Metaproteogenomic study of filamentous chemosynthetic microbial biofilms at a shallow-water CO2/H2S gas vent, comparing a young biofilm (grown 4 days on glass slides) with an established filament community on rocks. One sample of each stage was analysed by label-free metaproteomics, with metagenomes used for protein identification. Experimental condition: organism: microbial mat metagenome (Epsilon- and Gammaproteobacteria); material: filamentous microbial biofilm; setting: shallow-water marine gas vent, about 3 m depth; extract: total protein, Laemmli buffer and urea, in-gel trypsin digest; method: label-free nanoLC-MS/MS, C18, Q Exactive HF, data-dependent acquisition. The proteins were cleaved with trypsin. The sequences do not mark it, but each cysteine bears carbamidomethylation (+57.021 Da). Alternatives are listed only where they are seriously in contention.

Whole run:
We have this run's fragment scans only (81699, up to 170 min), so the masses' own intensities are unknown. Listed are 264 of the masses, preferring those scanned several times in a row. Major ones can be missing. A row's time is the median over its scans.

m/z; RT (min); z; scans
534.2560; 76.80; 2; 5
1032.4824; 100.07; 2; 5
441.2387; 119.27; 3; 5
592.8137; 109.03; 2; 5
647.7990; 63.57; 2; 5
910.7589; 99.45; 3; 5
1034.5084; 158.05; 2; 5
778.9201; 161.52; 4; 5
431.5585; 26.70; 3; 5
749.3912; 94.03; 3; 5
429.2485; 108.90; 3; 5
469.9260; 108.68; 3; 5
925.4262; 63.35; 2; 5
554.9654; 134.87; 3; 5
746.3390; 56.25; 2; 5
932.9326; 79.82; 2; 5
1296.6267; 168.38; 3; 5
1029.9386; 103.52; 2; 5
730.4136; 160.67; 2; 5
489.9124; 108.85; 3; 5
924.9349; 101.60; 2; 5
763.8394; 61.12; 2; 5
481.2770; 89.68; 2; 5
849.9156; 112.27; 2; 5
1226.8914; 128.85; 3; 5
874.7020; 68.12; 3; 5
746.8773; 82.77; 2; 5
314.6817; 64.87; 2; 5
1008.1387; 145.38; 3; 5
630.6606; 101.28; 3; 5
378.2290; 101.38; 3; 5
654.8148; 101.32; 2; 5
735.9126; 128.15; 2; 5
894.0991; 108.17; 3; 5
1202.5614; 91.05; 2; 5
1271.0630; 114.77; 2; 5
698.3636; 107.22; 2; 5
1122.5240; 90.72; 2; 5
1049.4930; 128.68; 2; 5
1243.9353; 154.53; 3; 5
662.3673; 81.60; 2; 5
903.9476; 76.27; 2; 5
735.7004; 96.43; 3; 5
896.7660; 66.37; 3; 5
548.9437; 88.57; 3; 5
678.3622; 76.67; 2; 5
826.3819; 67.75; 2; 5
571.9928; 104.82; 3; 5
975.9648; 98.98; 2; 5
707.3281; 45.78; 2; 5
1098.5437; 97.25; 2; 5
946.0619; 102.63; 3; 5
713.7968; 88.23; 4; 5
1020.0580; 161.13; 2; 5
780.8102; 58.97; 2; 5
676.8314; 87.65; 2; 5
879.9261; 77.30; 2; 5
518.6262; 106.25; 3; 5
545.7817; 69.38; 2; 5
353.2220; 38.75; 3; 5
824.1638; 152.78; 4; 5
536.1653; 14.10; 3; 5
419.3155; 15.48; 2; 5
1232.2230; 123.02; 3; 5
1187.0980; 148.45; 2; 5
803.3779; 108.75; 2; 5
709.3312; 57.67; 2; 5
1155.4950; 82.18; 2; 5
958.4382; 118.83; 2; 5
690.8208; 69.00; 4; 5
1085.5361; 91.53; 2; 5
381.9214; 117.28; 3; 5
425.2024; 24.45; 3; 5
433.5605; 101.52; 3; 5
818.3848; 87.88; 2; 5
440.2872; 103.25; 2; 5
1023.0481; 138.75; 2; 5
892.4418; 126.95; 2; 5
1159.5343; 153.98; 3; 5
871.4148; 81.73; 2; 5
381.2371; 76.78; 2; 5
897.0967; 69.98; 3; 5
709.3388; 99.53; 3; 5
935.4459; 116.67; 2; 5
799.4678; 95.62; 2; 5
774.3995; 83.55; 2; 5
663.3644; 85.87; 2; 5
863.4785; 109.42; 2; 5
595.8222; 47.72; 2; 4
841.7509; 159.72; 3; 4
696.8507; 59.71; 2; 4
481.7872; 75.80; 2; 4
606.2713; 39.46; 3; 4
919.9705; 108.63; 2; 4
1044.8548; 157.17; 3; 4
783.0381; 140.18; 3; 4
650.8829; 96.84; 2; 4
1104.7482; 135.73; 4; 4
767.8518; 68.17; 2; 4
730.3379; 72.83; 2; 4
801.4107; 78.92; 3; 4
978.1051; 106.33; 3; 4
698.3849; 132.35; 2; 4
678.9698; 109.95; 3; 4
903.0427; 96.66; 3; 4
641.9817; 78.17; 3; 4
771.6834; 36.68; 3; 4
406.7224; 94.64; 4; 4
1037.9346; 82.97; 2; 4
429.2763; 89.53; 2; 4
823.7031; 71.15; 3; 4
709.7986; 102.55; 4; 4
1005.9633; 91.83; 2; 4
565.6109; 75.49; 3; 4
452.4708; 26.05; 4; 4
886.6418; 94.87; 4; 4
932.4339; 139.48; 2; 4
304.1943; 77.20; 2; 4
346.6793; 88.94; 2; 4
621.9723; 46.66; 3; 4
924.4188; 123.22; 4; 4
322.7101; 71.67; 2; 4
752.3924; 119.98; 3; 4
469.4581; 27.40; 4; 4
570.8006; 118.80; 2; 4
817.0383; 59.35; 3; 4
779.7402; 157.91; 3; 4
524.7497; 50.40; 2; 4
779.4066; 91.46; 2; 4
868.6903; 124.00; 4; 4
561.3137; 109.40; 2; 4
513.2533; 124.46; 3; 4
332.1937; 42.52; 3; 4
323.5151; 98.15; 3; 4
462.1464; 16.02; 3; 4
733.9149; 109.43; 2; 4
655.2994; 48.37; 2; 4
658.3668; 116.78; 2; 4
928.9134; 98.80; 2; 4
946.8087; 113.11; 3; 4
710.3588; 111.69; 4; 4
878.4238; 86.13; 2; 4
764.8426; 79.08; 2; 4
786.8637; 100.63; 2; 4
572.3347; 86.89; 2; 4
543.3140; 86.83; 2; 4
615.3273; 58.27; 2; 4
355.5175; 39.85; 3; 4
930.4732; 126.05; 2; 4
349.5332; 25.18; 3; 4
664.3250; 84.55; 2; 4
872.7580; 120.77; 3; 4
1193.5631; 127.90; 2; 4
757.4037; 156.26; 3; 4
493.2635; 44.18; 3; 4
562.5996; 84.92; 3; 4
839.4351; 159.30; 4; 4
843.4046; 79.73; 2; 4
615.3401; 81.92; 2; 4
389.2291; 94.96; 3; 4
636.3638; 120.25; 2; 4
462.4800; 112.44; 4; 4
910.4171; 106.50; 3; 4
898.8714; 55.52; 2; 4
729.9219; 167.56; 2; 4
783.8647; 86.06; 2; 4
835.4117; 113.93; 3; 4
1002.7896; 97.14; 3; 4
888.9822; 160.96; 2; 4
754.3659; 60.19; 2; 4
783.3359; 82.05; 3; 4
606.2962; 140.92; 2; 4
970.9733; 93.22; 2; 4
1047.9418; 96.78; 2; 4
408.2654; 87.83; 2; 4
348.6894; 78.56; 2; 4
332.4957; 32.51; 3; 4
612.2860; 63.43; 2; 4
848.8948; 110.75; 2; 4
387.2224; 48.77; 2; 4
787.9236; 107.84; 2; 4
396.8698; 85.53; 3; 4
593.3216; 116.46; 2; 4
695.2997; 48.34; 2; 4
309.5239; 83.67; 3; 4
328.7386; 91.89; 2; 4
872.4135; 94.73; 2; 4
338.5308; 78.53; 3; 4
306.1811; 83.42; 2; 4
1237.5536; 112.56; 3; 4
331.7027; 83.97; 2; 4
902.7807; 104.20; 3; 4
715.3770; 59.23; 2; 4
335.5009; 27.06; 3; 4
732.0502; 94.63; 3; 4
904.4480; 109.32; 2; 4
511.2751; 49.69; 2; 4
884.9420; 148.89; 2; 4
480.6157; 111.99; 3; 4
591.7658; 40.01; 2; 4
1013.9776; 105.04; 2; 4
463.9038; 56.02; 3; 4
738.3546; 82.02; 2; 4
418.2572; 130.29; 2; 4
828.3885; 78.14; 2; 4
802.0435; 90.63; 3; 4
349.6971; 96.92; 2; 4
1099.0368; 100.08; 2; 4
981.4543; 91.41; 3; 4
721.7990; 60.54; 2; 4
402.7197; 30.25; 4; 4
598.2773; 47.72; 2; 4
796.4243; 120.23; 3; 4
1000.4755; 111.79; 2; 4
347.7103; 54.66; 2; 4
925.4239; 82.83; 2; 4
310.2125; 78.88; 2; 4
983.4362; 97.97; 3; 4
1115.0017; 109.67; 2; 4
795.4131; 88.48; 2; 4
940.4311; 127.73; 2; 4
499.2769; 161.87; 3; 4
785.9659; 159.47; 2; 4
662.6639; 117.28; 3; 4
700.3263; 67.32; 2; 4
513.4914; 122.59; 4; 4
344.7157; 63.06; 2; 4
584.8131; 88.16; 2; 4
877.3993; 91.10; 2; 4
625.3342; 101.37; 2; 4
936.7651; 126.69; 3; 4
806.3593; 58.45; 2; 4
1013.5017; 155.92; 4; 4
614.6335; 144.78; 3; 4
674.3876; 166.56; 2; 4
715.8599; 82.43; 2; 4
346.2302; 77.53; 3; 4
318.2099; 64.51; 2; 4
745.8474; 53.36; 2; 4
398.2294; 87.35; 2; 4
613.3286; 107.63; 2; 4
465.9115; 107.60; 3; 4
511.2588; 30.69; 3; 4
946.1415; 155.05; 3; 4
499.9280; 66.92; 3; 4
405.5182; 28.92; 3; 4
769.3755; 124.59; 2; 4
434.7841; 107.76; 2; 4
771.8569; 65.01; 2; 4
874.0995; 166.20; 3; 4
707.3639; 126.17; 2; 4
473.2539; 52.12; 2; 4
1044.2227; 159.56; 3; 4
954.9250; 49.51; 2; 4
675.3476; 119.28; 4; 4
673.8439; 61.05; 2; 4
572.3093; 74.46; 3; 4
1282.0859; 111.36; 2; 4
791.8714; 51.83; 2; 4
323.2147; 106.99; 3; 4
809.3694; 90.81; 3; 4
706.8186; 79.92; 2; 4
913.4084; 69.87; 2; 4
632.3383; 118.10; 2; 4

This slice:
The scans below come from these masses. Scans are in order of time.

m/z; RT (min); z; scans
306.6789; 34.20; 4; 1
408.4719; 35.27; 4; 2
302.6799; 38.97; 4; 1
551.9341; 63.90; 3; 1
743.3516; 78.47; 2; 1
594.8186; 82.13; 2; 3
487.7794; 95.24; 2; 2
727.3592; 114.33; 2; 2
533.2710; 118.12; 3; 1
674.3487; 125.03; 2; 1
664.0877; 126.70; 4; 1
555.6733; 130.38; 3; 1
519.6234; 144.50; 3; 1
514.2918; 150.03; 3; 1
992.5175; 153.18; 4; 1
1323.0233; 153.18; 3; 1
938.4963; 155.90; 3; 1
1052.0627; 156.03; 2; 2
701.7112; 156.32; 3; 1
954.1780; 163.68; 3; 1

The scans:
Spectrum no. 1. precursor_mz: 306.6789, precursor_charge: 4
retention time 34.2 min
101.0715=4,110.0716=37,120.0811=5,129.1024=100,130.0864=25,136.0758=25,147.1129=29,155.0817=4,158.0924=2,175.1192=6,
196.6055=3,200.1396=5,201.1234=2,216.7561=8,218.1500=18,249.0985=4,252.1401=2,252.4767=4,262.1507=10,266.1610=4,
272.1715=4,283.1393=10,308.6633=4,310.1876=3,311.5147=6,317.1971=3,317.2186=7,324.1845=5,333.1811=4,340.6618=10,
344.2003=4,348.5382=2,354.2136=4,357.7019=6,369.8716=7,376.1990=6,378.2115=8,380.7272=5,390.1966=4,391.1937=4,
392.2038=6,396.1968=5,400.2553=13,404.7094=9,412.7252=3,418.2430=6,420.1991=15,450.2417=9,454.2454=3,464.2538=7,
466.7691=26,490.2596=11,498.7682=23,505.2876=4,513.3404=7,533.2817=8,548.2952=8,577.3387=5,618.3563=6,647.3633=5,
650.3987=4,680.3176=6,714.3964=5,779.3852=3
Sequence: VKPGQHIM(+15.99)VAK
Estimated confidence: 99%
Close rivals: none in contention
Marked peaks: Imm-Q (101.07), Imm-H (110.07), y1-H2O (129.10), y1-NH3 (130.09), y1 (147.11), y2-H2O (200.14), y2-NH3 (201.12), y2 (218.15), int. PGQ (283.14), y3 (317.22), b6(2+) (324.18), y6(2+) (357.70), b7(2+) (380.73), y4-CH4SO (400.26), y8-CH4SO(2+) (418.24), int. PGQH (420.20), y8(2+) (450.24), b8(2+) (454.25), y4 (464.25), y9-CH4SO(2+) (466.77), y9-NH3(2+) (490.26), y9(2+) (498.77), y5-CH4SO (513.34), int. PGQHI (533.28), y5 (577.34), b6 (647.36), y6-CH4SO (650.40), int. PGQHIM(+15.99) (680.32), y6 (714.40)

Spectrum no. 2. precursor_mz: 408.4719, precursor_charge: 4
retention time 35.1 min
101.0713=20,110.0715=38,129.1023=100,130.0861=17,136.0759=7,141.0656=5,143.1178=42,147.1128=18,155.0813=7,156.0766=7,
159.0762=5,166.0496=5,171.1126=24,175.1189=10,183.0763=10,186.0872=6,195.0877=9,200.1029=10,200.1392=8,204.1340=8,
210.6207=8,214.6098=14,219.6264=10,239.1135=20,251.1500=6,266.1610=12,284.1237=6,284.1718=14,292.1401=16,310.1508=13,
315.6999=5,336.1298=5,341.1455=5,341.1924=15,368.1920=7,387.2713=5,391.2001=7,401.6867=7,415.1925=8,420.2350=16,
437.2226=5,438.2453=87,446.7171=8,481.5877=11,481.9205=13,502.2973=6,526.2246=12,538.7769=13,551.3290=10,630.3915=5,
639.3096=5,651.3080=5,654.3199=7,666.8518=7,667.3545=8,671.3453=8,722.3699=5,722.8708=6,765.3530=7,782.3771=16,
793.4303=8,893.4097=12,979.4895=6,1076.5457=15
Sequence: VAQGAKPGEGGQLPGHK
Estimated confidence: 99%
Close rivals: none in contention
Marked peaks: Imm-Q (101.07), Imm-H (110.07), y1-H2O (129.10), y1-NH3 (130.09), a2 (143.12), y1 (147.11), b2 (171.11), y4(2+) (219.63), y2-H2O (266.16), int. PGE (284.12), y2 (284.17), int. PGH (292.14), int. PGEG (341.15), y3 (341.19), y4-H2O (420.24), y4 (438.25), int. PGEGGQ (526.22), y11(2+) (538.78), y5 (551.33), y14(2+) (666.85), y14(2+) 13C (667.35), y15-NH3(2+) (722.37), y15-NH3(2+) 13C (722.87), y8 (793.43), y10 (979.49), y11 (1076.55)

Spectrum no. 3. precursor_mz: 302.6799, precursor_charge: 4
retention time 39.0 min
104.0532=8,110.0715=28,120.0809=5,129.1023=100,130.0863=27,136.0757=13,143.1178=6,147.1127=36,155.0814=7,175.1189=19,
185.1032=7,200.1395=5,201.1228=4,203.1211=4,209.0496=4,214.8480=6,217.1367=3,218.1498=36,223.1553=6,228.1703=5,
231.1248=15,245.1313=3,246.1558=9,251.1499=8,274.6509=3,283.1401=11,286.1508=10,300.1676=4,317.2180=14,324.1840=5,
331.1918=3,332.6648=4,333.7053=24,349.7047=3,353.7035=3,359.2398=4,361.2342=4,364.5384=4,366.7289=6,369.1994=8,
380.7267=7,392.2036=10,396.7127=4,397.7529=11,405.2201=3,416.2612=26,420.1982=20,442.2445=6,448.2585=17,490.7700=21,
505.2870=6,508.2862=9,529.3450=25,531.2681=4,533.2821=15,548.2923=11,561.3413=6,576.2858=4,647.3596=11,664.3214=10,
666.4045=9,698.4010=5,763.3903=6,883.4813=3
Relative to scan 1, this peptide measures about 16.00 Da lighter. Shared peaks include scan 1's b6, b6(2+), b7(2+), y1, y2 and y3. Shifted by that mass, divided by the ion's charge: scan 1's y4 to 448.26, y5 to 561.34, y6 to 698.40, y6(2+) to 349.70, y8(2+) to 442.24.
Sequence: VKPGQHIMVAK
Estimated confidence: 99%
Close rivals: none in contention
Marked peaks: Imm-M (104.05), Imm-H (110.07), y1-H2O (129.10), y1-NH3 (130.09), y1 (147.11), y2-H2O (200.14), y2-NH3 (201.12), y2 (218.15), b2 (228.17), int. PGQ (283.14), y3 (317.22), b6(2+) (324.18), y6(2+) (349.70), b7(2+) (380.73), y7-NH3(2+) (405.22), int. PGQH (420.20), y8(2+) (442.24), y4 (448.26), y9(2+) (490.77), int. PGQHI (533.28), y5 (561.34), b6 (647.36), int. PGQHIM (664.32), y6 (698.40), y8 (883.48)

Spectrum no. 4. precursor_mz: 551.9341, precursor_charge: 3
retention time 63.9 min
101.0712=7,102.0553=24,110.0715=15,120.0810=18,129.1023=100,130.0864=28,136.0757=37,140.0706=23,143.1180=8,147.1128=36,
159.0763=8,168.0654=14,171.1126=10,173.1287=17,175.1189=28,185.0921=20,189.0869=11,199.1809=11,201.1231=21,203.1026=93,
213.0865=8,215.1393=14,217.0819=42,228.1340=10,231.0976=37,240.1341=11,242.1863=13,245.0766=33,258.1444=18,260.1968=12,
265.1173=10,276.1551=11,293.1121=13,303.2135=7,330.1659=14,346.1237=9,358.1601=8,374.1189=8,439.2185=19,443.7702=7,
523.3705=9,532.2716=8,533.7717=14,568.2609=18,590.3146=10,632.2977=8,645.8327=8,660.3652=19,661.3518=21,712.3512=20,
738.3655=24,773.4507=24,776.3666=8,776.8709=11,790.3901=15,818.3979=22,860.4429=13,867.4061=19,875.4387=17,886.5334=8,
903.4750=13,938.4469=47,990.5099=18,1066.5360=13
Sequence: TEDELKAEGIEYEK
Estimated confidence: 99%
Close rivals: none in contention
Marked peaks: Imm-E (102.06), y1-H2O (129.10), y1-NH3 (130.09), Imm-Y (136.08), y1 (147.11), a2 (203.10), b2-H2O (213.09), b2 (231.10), y2-H2O (258.14), y2 (276.16), b3 (346.12), int. DEL (358.16), int. EDE (374.12), y3 (439.22), y9(2+) (533.77), y4 (568.26), y10(2+) (590.31), y11-H2O(2+) (645.83), y12(2+) (712.35), y6 (738.37), y13(2+) (776.87), y7 (867.41), y8 (938.45), y9 (1066.54)

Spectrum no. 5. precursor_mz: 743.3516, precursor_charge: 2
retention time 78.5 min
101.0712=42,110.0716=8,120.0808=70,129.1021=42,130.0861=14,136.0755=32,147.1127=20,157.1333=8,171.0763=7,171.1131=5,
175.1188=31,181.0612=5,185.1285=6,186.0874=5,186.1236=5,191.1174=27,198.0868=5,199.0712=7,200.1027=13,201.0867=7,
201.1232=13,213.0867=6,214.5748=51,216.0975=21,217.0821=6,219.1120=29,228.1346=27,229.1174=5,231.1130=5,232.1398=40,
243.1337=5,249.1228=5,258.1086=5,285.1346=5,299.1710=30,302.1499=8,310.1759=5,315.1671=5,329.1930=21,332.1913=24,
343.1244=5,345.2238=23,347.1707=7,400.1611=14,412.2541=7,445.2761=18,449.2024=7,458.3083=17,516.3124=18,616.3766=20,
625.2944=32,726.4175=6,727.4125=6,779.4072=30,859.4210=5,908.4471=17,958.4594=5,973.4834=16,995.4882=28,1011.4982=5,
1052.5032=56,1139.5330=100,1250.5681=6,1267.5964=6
Sequence: FAQSGSEM(+31.99)SALLGR
Estimated confidence: 90%
Close rivals: none in contention
Marked peaks: Imm-Q (101.07), Imm-F (120.08), int. AL-CO (157.13), int. LG (171.11), y1 (175.12), int. AL (185.13), a2 (191.12), int. QS-H2O (198.09), int. SE-H2O (199.07), int. AQ (200.10), int. QS (216.10), int. SE (217.08), b2 (219.11), y2 (232.14), y3 (345.22), b3 (347.17), y4 (458.31), y6 (616.38), y12-H2O(2+) (625.29), y7 (779.41), y8 (908.45), y9 (995.49), y10 (1052.50), y11 (1139.53), y12-NH3 (1250.57), y12 (1267.60)

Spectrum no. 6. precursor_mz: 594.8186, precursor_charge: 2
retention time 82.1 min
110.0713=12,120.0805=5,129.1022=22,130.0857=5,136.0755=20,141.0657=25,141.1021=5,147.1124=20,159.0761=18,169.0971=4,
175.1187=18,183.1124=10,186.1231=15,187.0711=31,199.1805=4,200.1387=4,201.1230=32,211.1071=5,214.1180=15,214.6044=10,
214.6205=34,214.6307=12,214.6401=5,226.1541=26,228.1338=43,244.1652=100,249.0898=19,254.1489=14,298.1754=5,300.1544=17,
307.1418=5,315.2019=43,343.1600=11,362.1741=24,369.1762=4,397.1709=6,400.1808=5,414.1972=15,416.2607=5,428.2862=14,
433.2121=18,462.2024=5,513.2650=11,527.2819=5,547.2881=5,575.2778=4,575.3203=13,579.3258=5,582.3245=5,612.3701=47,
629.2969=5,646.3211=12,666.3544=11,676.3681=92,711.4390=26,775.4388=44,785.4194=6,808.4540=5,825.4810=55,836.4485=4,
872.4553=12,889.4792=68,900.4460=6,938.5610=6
Sequence: ADINVTM(+15.99)IAPK
Estimated confidence: 99%
Close rivals: none in contention
Marked peaks: y1-H2O (129.10), y1-NH3 (130.09), int. AP-CO (141.10), y1 (147.11), a2 (159.08), int. AP (169.10), int. VT-H2O (183.11), int. NV-CO (186.12), b2 (187.07), int. IN-CO (200.14), int. VT (201.12), int. NV (214.12), y2-H2O (226.15), int. IN (228.13), y2 (244.17), int. TM(+15.99) (249.09), y3-NH3 (298.18), b3 (300.15), y3 (315.20), int. DIN (343.16), int. TM(+15.99)I (362.17), b4-NH3 (397.17), b4 (414.20), y4 (428.29), int. TM(+15.99)IA (433.21), int. NVTM(+15.99) (462.20), b5 (513.27), y5 (575.32), y6-CH4SO (612.37), y6 (676.37), y7-CH4SO (711.44), y7 (775.44), y8-CH4SO (825.48), y8-NH3 (872.46), y8 (889.48), y9-CH4SO (938.56)

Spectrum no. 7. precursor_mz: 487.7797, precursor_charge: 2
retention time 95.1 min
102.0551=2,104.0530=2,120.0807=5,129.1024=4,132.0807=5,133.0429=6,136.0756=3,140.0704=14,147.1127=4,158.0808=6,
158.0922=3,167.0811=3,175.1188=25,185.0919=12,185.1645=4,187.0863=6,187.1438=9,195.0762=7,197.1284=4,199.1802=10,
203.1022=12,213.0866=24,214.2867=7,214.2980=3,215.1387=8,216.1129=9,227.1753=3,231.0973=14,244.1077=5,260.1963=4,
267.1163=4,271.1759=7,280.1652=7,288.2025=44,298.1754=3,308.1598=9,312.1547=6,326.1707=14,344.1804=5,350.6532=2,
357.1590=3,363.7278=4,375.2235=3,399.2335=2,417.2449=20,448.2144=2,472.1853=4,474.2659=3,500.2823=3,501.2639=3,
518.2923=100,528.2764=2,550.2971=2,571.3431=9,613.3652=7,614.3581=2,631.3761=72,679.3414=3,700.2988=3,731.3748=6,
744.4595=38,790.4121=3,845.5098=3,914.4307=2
Sequence: ETLLTEIR
Estimated confidence: 99%
Close rivals: none in contention
Marked peaks: a1 (102.06), y1-NH3 (158.09), y1 (175.12), int. TL-CO (187.14), int. TL-H2O (197.13), int. LL-CO (199.18), a2 (203.10), b2-H2O (213.09), int. TL (215.14), int. LL (227.18), b2 (231.10), y2-NH3 (271.18), y2 (288.20), b3-H2O (326.17), b3 (344.18), y6-H2O(2+) (363.73), y3-H2O (399.23), y3 (417.24), y4-H2O (500.28), y4-NH3 (501.26), y4 (518.29), y5-H2O (613.37), y5 (631.38), y6 (744.46), y7 (845.51)

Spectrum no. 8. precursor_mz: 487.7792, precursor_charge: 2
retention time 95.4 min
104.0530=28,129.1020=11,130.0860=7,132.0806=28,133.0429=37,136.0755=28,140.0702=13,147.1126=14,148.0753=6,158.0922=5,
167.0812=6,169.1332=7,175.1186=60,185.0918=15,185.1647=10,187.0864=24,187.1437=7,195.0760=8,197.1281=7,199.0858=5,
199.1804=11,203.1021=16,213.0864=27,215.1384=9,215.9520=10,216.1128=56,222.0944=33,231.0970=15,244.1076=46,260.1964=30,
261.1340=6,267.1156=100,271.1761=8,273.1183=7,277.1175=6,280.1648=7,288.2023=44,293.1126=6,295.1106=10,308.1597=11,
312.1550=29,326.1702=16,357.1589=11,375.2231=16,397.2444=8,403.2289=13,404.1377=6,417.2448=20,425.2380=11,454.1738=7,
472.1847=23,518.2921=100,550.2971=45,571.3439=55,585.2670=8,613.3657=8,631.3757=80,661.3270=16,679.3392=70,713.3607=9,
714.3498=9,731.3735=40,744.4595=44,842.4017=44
Same precursor as scan 7 and at about the same time. Shared peaks include that scan's b2, y1, y2, y3, y4, y5 and y6.
Sequence: ETLLTEIR
Estimated confidence: 98%
Close rivals: none in contention
Marked peaks: y1-NH3 (158.09), y1 (175.12), a2 (203.10), b2-H2O (213.09), b2 (231.10), y2-NH3 (271.18), y2 (288.20), b3-H2O (326.17), y3 (417.24), y4 (518.29), y5-H2O (613.37), y5 (631.38), y6 (744.46)

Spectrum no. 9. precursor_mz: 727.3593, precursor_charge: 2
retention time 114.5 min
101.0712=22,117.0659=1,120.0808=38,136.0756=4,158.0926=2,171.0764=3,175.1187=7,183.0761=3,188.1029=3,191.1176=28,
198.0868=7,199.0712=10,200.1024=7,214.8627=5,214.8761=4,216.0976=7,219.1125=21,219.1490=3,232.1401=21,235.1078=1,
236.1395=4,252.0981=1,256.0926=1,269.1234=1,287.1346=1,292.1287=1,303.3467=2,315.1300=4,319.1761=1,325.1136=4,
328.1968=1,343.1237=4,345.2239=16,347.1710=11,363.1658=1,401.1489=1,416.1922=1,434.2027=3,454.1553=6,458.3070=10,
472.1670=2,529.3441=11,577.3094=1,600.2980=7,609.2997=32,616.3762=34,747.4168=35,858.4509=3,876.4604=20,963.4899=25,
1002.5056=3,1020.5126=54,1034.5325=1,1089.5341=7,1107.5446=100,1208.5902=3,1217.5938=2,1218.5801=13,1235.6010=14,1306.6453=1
Against scan 5, the neutral mass is about 31.98 Da lighter. Shared peaks include scan 5's b2, b3, y1, y2, y3, y4 and y6. Shifted by that mass: that scan's y7 to 747.42, y8 to 876.46, y9 to 963.49, y10 to 1020.51, y11 to 1107.54.
Sequence: FAQSGSEMSALLGR
Estimated confidence: 99%
Close rivals: none in contention
Marked peaks: Imm-Q (101.07), Imm-F (120.08), y1-NH3 (158.09), y1 (175.12), int. QS-CO (188.10), a2 (191.12), int. QS-H2O (198.09), int. AQ (200.10), int. QS (216.10), b2 (219.11), y2 (232.14), int. AQS-H2O (269.12), int. AQS (287.13), a3 (319.18), y3-NH3 (328.20), y3 (345.22), b3 (347.17), b4-H2O (416.19), b4 (434.20), y4 (458.31), y5 (529.34), y12-H2O(2+) (609.30), y6 (616.38), y7 (747.42), y8-H2O (858.45), y8 (876.46), y9 (963.49), y10-H2O (1002.51), y10 (1020.51), y11-H2O (1089.53), y11 (1107.54), y12-H2O (1217.59), y12-NH3 (1218.58), y12 (1235.60), y13 (1306.65)

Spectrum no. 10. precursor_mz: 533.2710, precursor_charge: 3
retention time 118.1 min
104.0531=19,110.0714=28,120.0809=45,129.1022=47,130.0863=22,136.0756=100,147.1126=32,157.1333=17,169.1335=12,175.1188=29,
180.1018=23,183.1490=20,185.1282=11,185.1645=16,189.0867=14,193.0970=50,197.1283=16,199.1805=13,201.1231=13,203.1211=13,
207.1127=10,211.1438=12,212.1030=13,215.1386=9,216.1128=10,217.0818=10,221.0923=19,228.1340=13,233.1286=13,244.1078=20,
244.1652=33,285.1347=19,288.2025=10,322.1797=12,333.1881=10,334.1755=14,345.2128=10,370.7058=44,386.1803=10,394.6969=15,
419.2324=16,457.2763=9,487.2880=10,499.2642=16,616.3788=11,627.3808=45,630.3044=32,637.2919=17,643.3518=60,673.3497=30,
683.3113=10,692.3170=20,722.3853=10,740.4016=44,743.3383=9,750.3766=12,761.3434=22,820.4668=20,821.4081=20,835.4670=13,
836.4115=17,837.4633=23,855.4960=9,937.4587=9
Sequence: HFTIMMPPPNVTGR
Estimated confidence: 99%
Close rivals: none in contention
Marked peaks: Imm-M (104.05), Imm-H (110.07), Imm-F (120.08), y1 (175.12), b2 (285.13), y6(2+) (322.18), y3 (333.19), y7(2+) (370.71), b3 (386.18), y8(2+) (419.23), b4 (499.26), b5 (630.30), y6 (643.35), y7 (740.40), b6-H2O (743.34), b6 (761.34), y8 (837.46)

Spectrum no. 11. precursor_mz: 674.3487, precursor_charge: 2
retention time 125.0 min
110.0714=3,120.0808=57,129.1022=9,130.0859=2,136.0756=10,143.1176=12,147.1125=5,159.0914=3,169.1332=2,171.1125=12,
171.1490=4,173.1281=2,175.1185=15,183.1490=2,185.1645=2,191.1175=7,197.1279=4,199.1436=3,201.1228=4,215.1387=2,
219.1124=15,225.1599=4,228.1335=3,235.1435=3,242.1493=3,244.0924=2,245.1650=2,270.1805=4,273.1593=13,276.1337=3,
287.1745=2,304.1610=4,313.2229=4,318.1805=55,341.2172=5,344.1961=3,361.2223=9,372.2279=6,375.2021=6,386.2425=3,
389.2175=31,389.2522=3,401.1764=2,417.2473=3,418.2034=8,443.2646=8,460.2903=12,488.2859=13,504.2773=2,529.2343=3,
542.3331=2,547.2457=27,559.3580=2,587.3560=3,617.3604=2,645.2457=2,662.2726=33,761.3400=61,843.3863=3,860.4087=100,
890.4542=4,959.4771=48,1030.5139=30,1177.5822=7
Sequence: GLFAVVVDENER
Estimated confidence: 99%
Close rivals: none in contention
Marked peaks: Imm-F (120.08), a2 (143.12), b2 (171.11), int. VV-CO (171.15), y1 (175.12), int. FA-CO (191.12), int. VV (199.14), int. FA (219.11), int. EN (244.09), int. AVV (270.18), y2 (304.16), b3 (318.18), a4 (361.22), b4 (389.22), y3-NH3 (401.18), int. FAVV (417.25), y3 (418.20), a5 (460.29), b5 (488.29), y4-H2O (529.23), y4 (547.25), a6 (559.36), b6 (587.36), y5-NH3 (645.25), y5 (662.27), y6 (761.34), y7-NH3 (843.39), y7 (860.41), y8 (959.48), y9 (1030.51), y10 (1177.58)

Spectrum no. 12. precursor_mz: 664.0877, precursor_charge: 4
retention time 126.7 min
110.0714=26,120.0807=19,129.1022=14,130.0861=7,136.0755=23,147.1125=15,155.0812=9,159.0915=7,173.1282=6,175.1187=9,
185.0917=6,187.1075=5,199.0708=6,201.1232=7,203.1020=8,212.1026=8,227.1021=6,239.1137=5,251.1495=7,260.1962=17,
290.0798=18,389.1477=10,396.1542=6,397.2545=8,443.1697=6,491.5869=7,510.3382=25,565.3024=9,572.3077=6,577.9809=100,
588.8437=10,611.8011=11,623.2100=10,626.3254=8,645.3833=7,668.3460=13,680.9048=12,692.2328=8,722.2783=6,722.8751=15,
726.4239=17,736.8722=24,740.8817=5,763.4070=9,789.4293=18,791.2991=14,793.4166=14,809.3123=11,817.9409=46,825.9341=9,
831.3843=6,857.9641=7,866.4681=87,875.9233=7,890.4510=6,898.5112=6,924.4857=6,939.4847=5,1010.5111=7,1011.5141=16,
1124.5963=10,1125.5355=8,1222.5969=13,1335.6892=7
Sequence: FGECEVSLPGGCAIGQRPIDLHLK
Estimated confidence: 99%
Close rivals: none in contention
Marked peaks: Imm-H (110.07), Imm-F (120.08), y1-H2O (129.10), y1-NH3 (130.09), y1 (147.11), int. PG (155.08), int. SL-CO (173.13), int. VS (187.11), int. SL (201.12), int. PGG (212.10), int. LH (251.15), y2 (260.20), int. EC (290.08), int. CEV (389.15), y3 (397.25), int. PGGCA (443.17), y4 (510.34), y16(3+) (577.98), y10(2+) (588.84), b5 (623.21), y11(2+) (645.38), y12(2+) (680.90), b6 (722.28), y14(2+) (789.43), b7-H2O (791.30), b7 (809.31), y15(2+) (817.94), y16(2+) (866.47)

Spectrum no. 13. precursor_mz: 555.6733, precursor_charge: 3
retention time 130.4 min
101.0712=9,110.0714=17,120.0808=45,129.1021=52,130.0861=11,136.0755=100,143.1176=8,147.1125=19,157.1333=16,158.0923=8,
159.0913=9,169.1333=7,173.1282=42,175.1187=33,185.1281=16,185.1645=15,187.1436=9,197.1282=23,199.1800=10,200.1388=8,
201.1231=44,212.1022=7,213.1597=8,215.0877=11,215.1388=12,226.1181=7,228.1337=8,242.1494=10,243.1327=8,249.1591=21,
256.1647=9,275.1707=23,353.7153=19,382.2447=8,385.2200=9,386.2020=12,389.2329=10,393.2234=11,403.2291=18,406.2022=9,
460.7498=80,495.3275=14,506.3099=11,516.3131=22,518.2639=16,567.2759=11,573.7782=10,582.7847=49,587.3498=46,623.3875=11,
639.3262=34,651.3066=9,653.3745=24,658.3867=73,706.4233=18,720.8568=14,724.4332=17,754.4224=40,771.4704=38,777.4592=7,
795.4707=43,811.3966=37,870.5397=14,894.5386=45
Sequence: KGPVLQTAVIAAIQGAK
Estimated confidence: 99%
Close rivals: none in contention
Marked peaks: Imm-Q (101.07), y1-H2O (129.10), y1-NH3 (130.09), y1 (147.11), y2-H2O (200.14), y2-NH3 (201.12), int. IAA (256.16), y3 (275.17), b7-H2O(2+) (353.72), b4 (382.24), y4-H2O (385.22), y4-NH3 (386.20), b8-H2O(2+) (389.23), y4 (403.23), b5 (495.33), y5 (516.31), y6 (587.35), b6 (623.39), y7 (658.39), b7-H2O (706.42), b7 (724.43), y8 (771.47), b8-H2O (777.46), b8 (795.47), y9 (870.54), b9 (894.54)

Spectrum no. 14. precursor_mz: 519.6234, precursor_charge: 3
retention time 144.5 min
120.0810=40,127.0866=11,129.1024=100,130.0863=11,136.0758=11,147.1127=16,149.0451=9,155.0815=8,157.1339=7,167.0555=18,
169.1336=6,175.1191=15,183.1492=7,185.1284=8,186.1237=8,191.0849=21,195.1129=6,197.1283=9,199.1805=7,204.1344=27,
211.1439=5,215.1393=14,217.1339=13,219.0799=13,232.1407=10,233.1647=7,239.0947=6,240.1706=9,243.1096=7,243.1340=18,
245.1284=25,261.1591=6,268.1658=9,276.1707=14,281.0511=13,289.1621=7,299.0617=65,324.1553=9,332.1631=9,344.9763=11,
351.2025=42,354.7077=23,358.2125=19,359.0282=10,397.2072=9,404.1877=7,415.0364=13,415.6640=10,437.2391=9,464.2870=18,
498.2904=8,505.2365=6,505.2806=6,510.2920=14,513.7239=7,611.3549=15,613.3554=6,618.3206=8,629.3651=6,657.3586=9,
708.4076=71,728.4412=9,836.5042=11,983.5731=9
Sequence: M(+15.99)ALELFKPFIFGK
Estimated confidence: 99%
Close rivals: none in contention
Marked peaks: Imm-F (120.08), y1-H2O (129.10), y1-NH3 (130.09), y1 (147.11), b2-CH4SO (155.08), y2-H2O (186.12), a2 (191.08), y2 (204.13), b2 (219.08), b3-CH4SO (268.17), b3 (332.16), y3 (351.20), y6(2+) (354.71), int. PFI (358.21), b4-CH4SO (397.21), y4 (464.29), p-CH4SO(3+) (498.29), int. PFIF (505.28), b5-CH4SO (510.29), y5 (611.35), y10(2+) (613.36), b6-CH4SO (657.36), y6 (708.41), y7 (836.50), y8 (983.57)

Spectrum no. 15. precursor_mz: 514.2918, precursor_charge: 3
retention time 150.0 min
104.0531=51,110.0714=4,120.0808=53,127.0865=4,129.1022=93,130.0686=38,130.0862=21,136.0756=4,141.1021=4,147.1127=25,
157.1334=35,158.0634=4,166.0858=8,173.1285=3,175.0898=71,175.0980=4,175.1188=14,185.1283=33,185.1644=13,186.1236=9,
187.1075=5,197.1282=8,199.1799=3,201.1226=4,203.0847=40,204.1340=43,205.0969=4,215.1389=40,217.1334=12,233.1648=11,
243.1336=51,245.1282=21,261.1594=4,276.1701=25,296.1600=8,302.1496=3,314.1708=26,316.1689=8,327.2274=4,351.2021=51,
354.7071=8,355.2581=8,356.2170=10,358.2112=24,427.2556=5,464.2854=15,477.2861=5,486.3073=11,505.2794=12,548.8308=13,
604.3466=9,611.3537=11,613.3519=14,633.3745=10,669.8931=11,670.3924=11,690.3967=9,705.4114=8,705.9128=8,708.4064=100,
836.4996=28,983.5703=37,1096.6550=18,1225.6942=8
Against scan 14, this peptide measures about 15.99 Da lighter. Recurring here: that scan's y3, y4, y5, y6, y6(2+), y7, y8 and y10(2+). Shifted by that mass: scan 14's b2 to 203.08, b3 to 316.17.
Sequence: MALELFKPFIFGK
Estimated confidence: 99%
Close rivals: none in contention
Marked peaks: Imm-M (104.05), Imm-F (120.08), y1-H2O (129.10), y1-NH3 (130.09), y1 (147.11), int. AL-CO (157.13), a2 (175.09), int. AL (185.13), y2-H2O (186.12), y2-NH3 (187.11), b2 (203.08), y2 (204.13), int. FG (205.10), int. LE-CO (215.14), int. PF-CO (217.13), int. LF-CO (233.16), int. LE (243.13), int. PF (245.13), int. LF (261.16), int. FK (276.17), int. ALE-H2O (296.16), int. ALE (314.17), b3 (316.17), y3 (351.20), y6(2+) (354.71), int. LEL (356.22), int. PFI (358.21), int. ALEL (427.26), y4 (464.29), int. LFKP (486.31), int. PFIF (505.28), y9(2+) (548.83), y10-H2O(2+) (604.35), y5 (611.35), y10(2+) (613.35), y11(2+) (669.89), y11(2+) 13C (670.39), y12(2+) (705.41), y12(2+) 13C (705.91), y6 (708.41), y7 (836.50), y8 (983.57), y9 (1096.66), y10 (1225.69)

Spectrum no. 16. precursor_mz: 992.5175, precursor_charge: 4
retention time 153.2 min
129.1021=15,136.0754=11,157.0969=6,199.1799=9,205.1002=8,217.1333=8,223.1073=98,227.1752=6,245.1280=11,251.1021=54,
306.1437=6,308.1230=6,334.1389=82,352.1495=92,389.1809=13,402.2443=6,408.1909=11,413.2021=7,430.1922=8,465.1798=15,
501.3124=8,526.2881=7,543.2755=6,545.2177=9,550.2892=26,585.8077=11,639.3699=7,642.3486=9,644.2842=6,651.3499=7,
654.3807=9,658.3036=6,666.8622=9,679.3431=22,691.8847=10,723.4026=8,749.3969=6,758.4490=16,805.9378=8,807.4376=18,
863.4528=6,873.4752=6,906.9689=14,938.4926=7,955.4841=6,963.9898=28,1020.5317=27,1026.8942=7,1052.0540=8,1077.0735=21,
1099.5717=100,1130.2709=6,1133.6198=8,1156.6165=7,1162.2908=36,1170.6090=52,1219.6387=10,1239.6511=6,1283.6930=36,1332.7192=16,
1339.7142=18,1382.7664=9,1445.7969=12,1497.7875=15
Sequence: NTPVNEGGLGPVKFPLVADLGGSIMDAYGIVHPGNVALR and a sodium ion in place of a proton (+21.982 Da), position not fixed by the fragments
Estimated confidence: 40%
Close rivals: something else (confidence 60%)
Marked peaks: Imm-Y (136.08), y16(2+) (863.45), b19-H2O(2+) (955.48), y19(2+) (963.99), y20(2+) (1020.53), y24(2+) (1219.64)

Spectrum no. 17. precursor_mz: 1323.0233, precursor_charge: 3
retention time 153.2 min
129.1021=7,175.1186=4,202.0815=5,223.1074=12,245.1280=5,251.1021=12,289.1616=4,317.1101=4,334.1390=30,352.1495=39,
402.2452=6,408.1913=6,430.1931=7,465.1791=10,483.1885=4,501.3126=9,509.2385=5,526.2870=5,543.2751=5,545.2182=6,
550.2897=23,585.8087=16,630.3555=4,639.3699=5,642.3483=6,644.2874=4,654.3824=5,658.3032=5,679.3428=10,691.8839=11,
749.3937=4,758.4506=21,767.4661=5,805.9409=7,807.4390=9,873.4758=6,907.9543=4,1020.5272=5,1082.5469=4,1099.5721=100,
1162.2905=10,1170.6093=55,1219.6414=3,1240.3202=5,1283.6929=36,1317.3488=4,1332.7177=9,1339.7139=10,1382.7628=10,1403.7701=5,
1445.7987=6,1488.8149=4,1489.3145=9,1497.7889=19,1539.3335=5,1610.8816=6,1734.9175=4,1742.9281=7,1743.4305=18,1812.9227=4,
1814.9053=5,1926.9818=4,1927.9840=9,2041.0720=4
Sequence: NTPVNEGGLGPVKFPLVADLGGSIMDAYGIVHPGNVALR + a sodium ion in place of a proton (+21.982 Da) (site open)
Estimated confidence: 35%
Close rivals: something else (confidence 65%)
Marked peaks: y1 (175.12), b5-NH3 (509.24), y20(2+) (1020.53), y24(2+) (1219.64), p-NH3(3+) (1317.35), y17 (1812.92), y19 (1926.98), b19 (1927.98), b20 (2041.07)

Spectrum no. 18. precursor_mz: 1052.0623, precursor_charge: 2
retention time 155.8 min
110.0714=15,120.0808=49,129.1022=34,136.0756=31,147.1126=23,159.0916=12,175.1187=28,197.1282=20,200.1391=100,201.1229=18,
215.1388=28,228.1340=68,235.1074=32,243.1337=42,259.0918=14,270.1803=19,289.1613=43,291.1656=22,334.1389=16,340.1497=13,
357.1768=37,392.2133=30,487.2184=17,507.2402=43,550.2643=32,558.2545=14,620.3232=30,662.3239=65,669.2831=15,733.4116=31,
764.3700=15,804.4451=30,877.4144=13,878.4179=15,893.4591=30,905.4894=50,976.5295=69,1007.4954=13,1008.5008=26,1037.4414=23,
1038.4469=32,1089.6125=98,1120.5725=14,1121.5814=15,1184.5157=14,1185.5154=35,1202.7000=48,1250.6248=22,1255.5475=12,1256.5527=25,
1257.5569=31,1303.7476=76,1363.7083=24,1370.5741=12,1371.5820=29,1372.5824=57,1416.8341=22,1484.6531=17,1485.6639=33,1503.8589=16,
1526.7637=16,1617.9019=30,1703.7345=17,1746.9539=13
Sequence: NIEEGGSLTIIATALIDTGSK
Estimated confidence: 99%
Close rivals: none in contention
Marked peaks: y1-H2O (129.10), y1 (147.11), int. LT-H2O (197.13), a2 (200.14), int. SL (201.12), int. LT (215.14), b2 (228.13), int. IE (243.13), int. EE (259.09), y3 (291.17), b3-NH3 (340.15), b3 (357.18), y4 (392.21), y5 (507.24), y6 (620.32), b7-H2O (669.28), y7 (733.41), y8 (804.45), y9 (905.49), y10 (976.53), y11 (1089.61), y12 (1202.70), y13 (1303.75), y14 (1416.83), y15 (1503.86), y17 (1617.90), y18 (1746.95)

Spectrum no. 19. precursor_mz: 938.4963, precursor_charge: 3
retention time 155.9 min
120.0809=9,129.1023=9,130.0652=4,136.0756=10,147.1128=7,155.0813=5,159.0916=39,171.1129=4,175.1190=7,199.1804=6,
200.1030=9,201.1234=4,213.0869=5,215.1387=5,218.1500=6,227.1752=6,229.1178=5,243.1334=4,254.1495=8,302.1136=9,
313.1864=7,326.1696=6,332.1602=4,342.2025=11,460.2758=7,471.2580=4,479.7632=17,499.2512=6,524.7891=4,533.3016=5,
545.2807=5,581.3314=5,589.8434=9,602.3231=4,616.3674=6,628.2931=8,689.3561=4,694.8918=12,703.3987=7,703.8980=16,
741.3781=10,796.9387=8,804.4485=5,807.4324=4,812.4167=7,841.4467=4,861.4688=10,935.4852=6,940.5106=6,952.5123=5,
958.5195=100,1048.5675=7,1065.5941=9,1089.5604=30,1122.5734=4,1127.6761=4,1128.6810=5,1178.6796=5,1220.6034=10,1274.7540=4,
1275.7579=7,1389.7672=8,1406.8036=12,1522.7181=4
Sequence: none found

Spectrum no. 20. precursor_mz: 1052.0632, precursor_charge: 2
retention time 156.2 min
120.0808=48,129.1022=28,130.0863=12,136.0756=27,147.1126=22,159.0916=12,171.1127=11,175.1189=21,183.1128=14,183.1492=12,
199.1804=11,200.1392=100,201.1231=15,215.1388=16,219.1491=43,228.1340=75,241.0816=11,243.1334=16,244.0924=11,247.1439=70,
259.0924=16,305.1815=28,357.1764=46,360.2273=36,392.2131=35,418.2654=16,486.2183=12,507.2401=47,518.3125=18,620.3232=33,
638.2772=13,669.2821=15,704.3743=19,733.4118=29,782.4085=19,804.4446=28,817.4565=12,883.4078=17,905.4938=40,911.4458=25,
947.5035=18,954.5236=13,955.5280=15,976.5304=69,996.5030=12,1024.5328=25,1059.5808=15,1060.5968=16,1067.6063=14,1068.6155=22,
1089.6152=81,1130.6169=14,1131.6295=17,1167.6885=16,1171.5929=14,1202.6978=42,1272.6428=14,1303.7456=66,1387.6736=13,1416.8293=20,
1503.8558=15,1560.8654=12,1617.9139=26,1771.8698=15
The same precursor as scan 18 and at about the same time. The peaks in common include scan 18's y9, y10, y11, y12, y13, y14, y15 and y17.
Sequence: NIEEGGSLTIIATALIDTGSK
Estimated confidence: 99%
Close rivals: none in contention
Marked peaks: y1-H2O (129.10), y1-NH3 (130.09), y1 (147.11), int. SL-H2O (183.11), a2 (200.14), int. SL (201.12), int. LT (215.14), b2 (228.13), int. EE-H2O (241.08), int. IE (243.13), int. EGG (244.09), int. EE (259.09), b3 (357.18), y4 (392.21), b4 (486.22), y5 (507.24), y6 (620.32), b7-H2O (669.28), y7 (733.41), y8 (804.44), b9-H2O (883.41), y9 (905.49), y10 (976.53), b10-H2O (996.50), y11 (1089.62), y12 (1202.70), y13 (1303.75), y14 (1416.83), y15 (1503.86), y17 (1617.91)

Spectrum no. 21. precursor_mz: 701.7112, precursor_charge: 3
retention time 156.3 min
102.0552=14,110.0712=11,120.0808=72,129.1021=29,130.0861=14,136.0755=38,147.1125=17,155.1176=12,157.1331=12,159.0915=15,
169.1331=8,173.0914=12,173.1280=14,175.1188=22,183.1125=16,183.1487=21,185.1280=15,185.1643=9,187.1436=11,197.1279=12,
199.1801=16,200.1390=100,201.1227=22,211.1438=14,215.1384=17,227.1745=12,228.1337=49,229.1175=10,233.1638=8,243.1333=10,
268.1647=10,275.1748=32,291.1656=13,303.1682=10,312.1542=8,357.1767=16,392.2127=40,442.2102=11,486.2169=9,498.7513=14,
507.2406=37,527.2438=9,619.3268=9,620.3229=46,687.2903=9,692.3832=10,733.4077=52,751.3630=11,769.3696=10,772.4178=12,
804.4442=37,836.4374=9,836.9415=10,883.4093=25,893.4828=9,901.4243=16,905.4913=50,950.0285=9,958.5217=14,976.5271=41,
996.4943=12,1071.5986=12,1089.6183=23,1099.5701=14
Same neutral mass as scan 20, at another charge and at about the same time. The peaks in common include scan 20's y4, y5, y6, y7, y8, y9, y10 and y11.
Sequence: NIEEGGSLTIIATALIDTGSK
Estimated confidence: 99%
Close rivals: none in contention
Marked peaks: Imm-E (102.06), y1-H2O (129.10), y1-NH3 (130.09), y1 (147.11), int. IA-CO (157.13), int. AT (173.09), int. SL-CO (173.13), int. SL-H2O (183.11), int. IA (185.13), int. LT-CO (187.14), int. LT-H2O (197.13), int. II-CO (199.18), a2 (200.14), int. SL (201.12), int. LT (215.14), int. II (227.17), b2 (228.13), int. ID (229.12), int. IE (243.13), y3 (291.17), b3 (357.18), y4 (392.21), b4 (486.22), y5 (507.24), y6 (620.32), b7 (687.29), y7 (733.41), y8 (804.44), b9-H2O (883.41), b9 (901.42), y9 (905.49), y10-H2O (958.52), y10 (976.53), b10-H2O (996.49), y11-H2O (1071.60), y11 (1089.62)

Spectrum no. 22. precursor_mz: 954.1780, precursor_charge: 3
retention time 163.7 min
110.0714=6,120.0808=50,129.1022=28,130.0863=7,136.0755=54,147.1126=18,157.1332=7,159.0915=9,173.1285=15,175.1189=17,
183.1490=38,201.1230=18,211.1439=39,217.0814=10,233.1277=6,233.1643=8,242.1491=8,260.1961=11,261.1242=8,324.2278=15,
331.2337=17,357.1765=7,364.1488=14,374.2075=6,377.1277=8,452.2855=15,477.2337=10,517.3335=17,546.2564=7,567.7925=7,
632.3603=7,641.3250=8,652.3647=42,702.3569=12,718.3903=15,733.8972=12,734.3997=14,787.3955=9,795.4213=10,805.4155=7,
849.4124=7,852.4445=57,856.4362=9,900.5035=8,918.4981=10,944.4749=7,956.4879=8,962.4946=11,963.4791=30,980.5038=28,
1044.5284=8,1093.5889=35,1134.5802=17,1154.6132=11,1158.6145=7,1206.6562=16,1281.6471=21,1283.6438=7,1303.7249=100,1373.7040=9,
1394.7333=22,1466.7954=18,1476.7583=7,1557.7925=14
Sequence: FKGGQSISISEFIYPLLQGYDSVALK
Estimated confidence: 99%
Close rivals: none in contention
Marked peaks: Imm-F (120.08), y1-H2O (129.10), y1-NH3 (130.09), Imm-Y (136.08), y1 (147.11), int. SI-CO (173.13), int. PL-CO (183.15), int. SI (201.12), int. PL (211.14), int. SE (217.08), int. YP-CO (233.13), int. LQ (242.15), y2 (260.20), int. YP (261.12), int. PLL (324.23), y3 (331.23), int. SEF (364.15), int. IYP (374.21), int. PLLQ (452.29), int. ISEF (477.23), y5 (517.33), b11(2+) (567.79), y6 (632.36), b12(2+) (641.33), y12(2+) (652.36), b7 (718.39), y13(2+) (733.90), y13(2+) 13C (734.40), y7 (795.42), b8 (805.42), y8 (852.44), b9 (918.50), y9-H2O (962.49), y9-NH3 (963.48), y9 (980.50), y10 (1093.59), b11 (1134.58), b12 (1281.65), y12 (1303.72), b13 (1394.73), y13 (1466.80), b14 (1557.79)

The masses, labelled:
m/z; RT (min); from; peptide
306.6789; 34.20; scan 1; VKPGQHIM(+15.99)VAK
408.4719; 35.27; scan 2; VAQGAKPGEGGQLPGHK
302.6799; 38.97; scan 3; VKPGQHIMVAK
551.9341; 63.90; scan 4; TEDELKAEGIEYEK
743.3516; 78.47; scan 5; FAQSGSEM(+31.99)SALLGR
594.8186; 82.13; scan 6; ADINVTM(+15.99)IAPK
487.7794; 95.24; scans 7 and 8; ETLLTEIR
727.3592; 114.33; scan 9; FAQSGSEMSALLGR
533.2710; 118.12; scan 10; HFTIMMPPPNVTGR
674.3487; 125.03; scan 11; GLFAVVVDENER
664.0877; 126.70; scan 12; FGECEVSLPGGCAIGQRPIDLHLK
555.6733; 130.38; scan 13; KGPVLQTAVIAAIQGAK
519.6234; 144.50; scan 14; M(+15.99)ALELFKPFIFGK
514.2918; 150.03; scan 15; MALELFKPFIFGK
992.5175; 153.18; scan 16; NTPVNEGGLGPVKFPLVADLGGSIMDAYGIVHPGNVALR + a sodium ion in place of a proton (+21.982 Da) (site open) (only a guess)
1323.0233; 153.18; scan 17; NTPVNEGGLGPVKFPLVADLGGSIMDAYGIVHPGNVALR + a sodium ion in place of a proton (+21.982 Da) (site open) (only a guess)
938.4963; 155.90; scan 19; unknown
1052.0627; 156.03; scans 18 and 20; NIEEGGSLTIIATALIDTGSK
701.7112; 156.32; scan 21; NIEEGGSLTIIATALIDTGSK
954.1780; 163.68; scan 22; FKGGQSISISEFIYPLLQGYDSVALK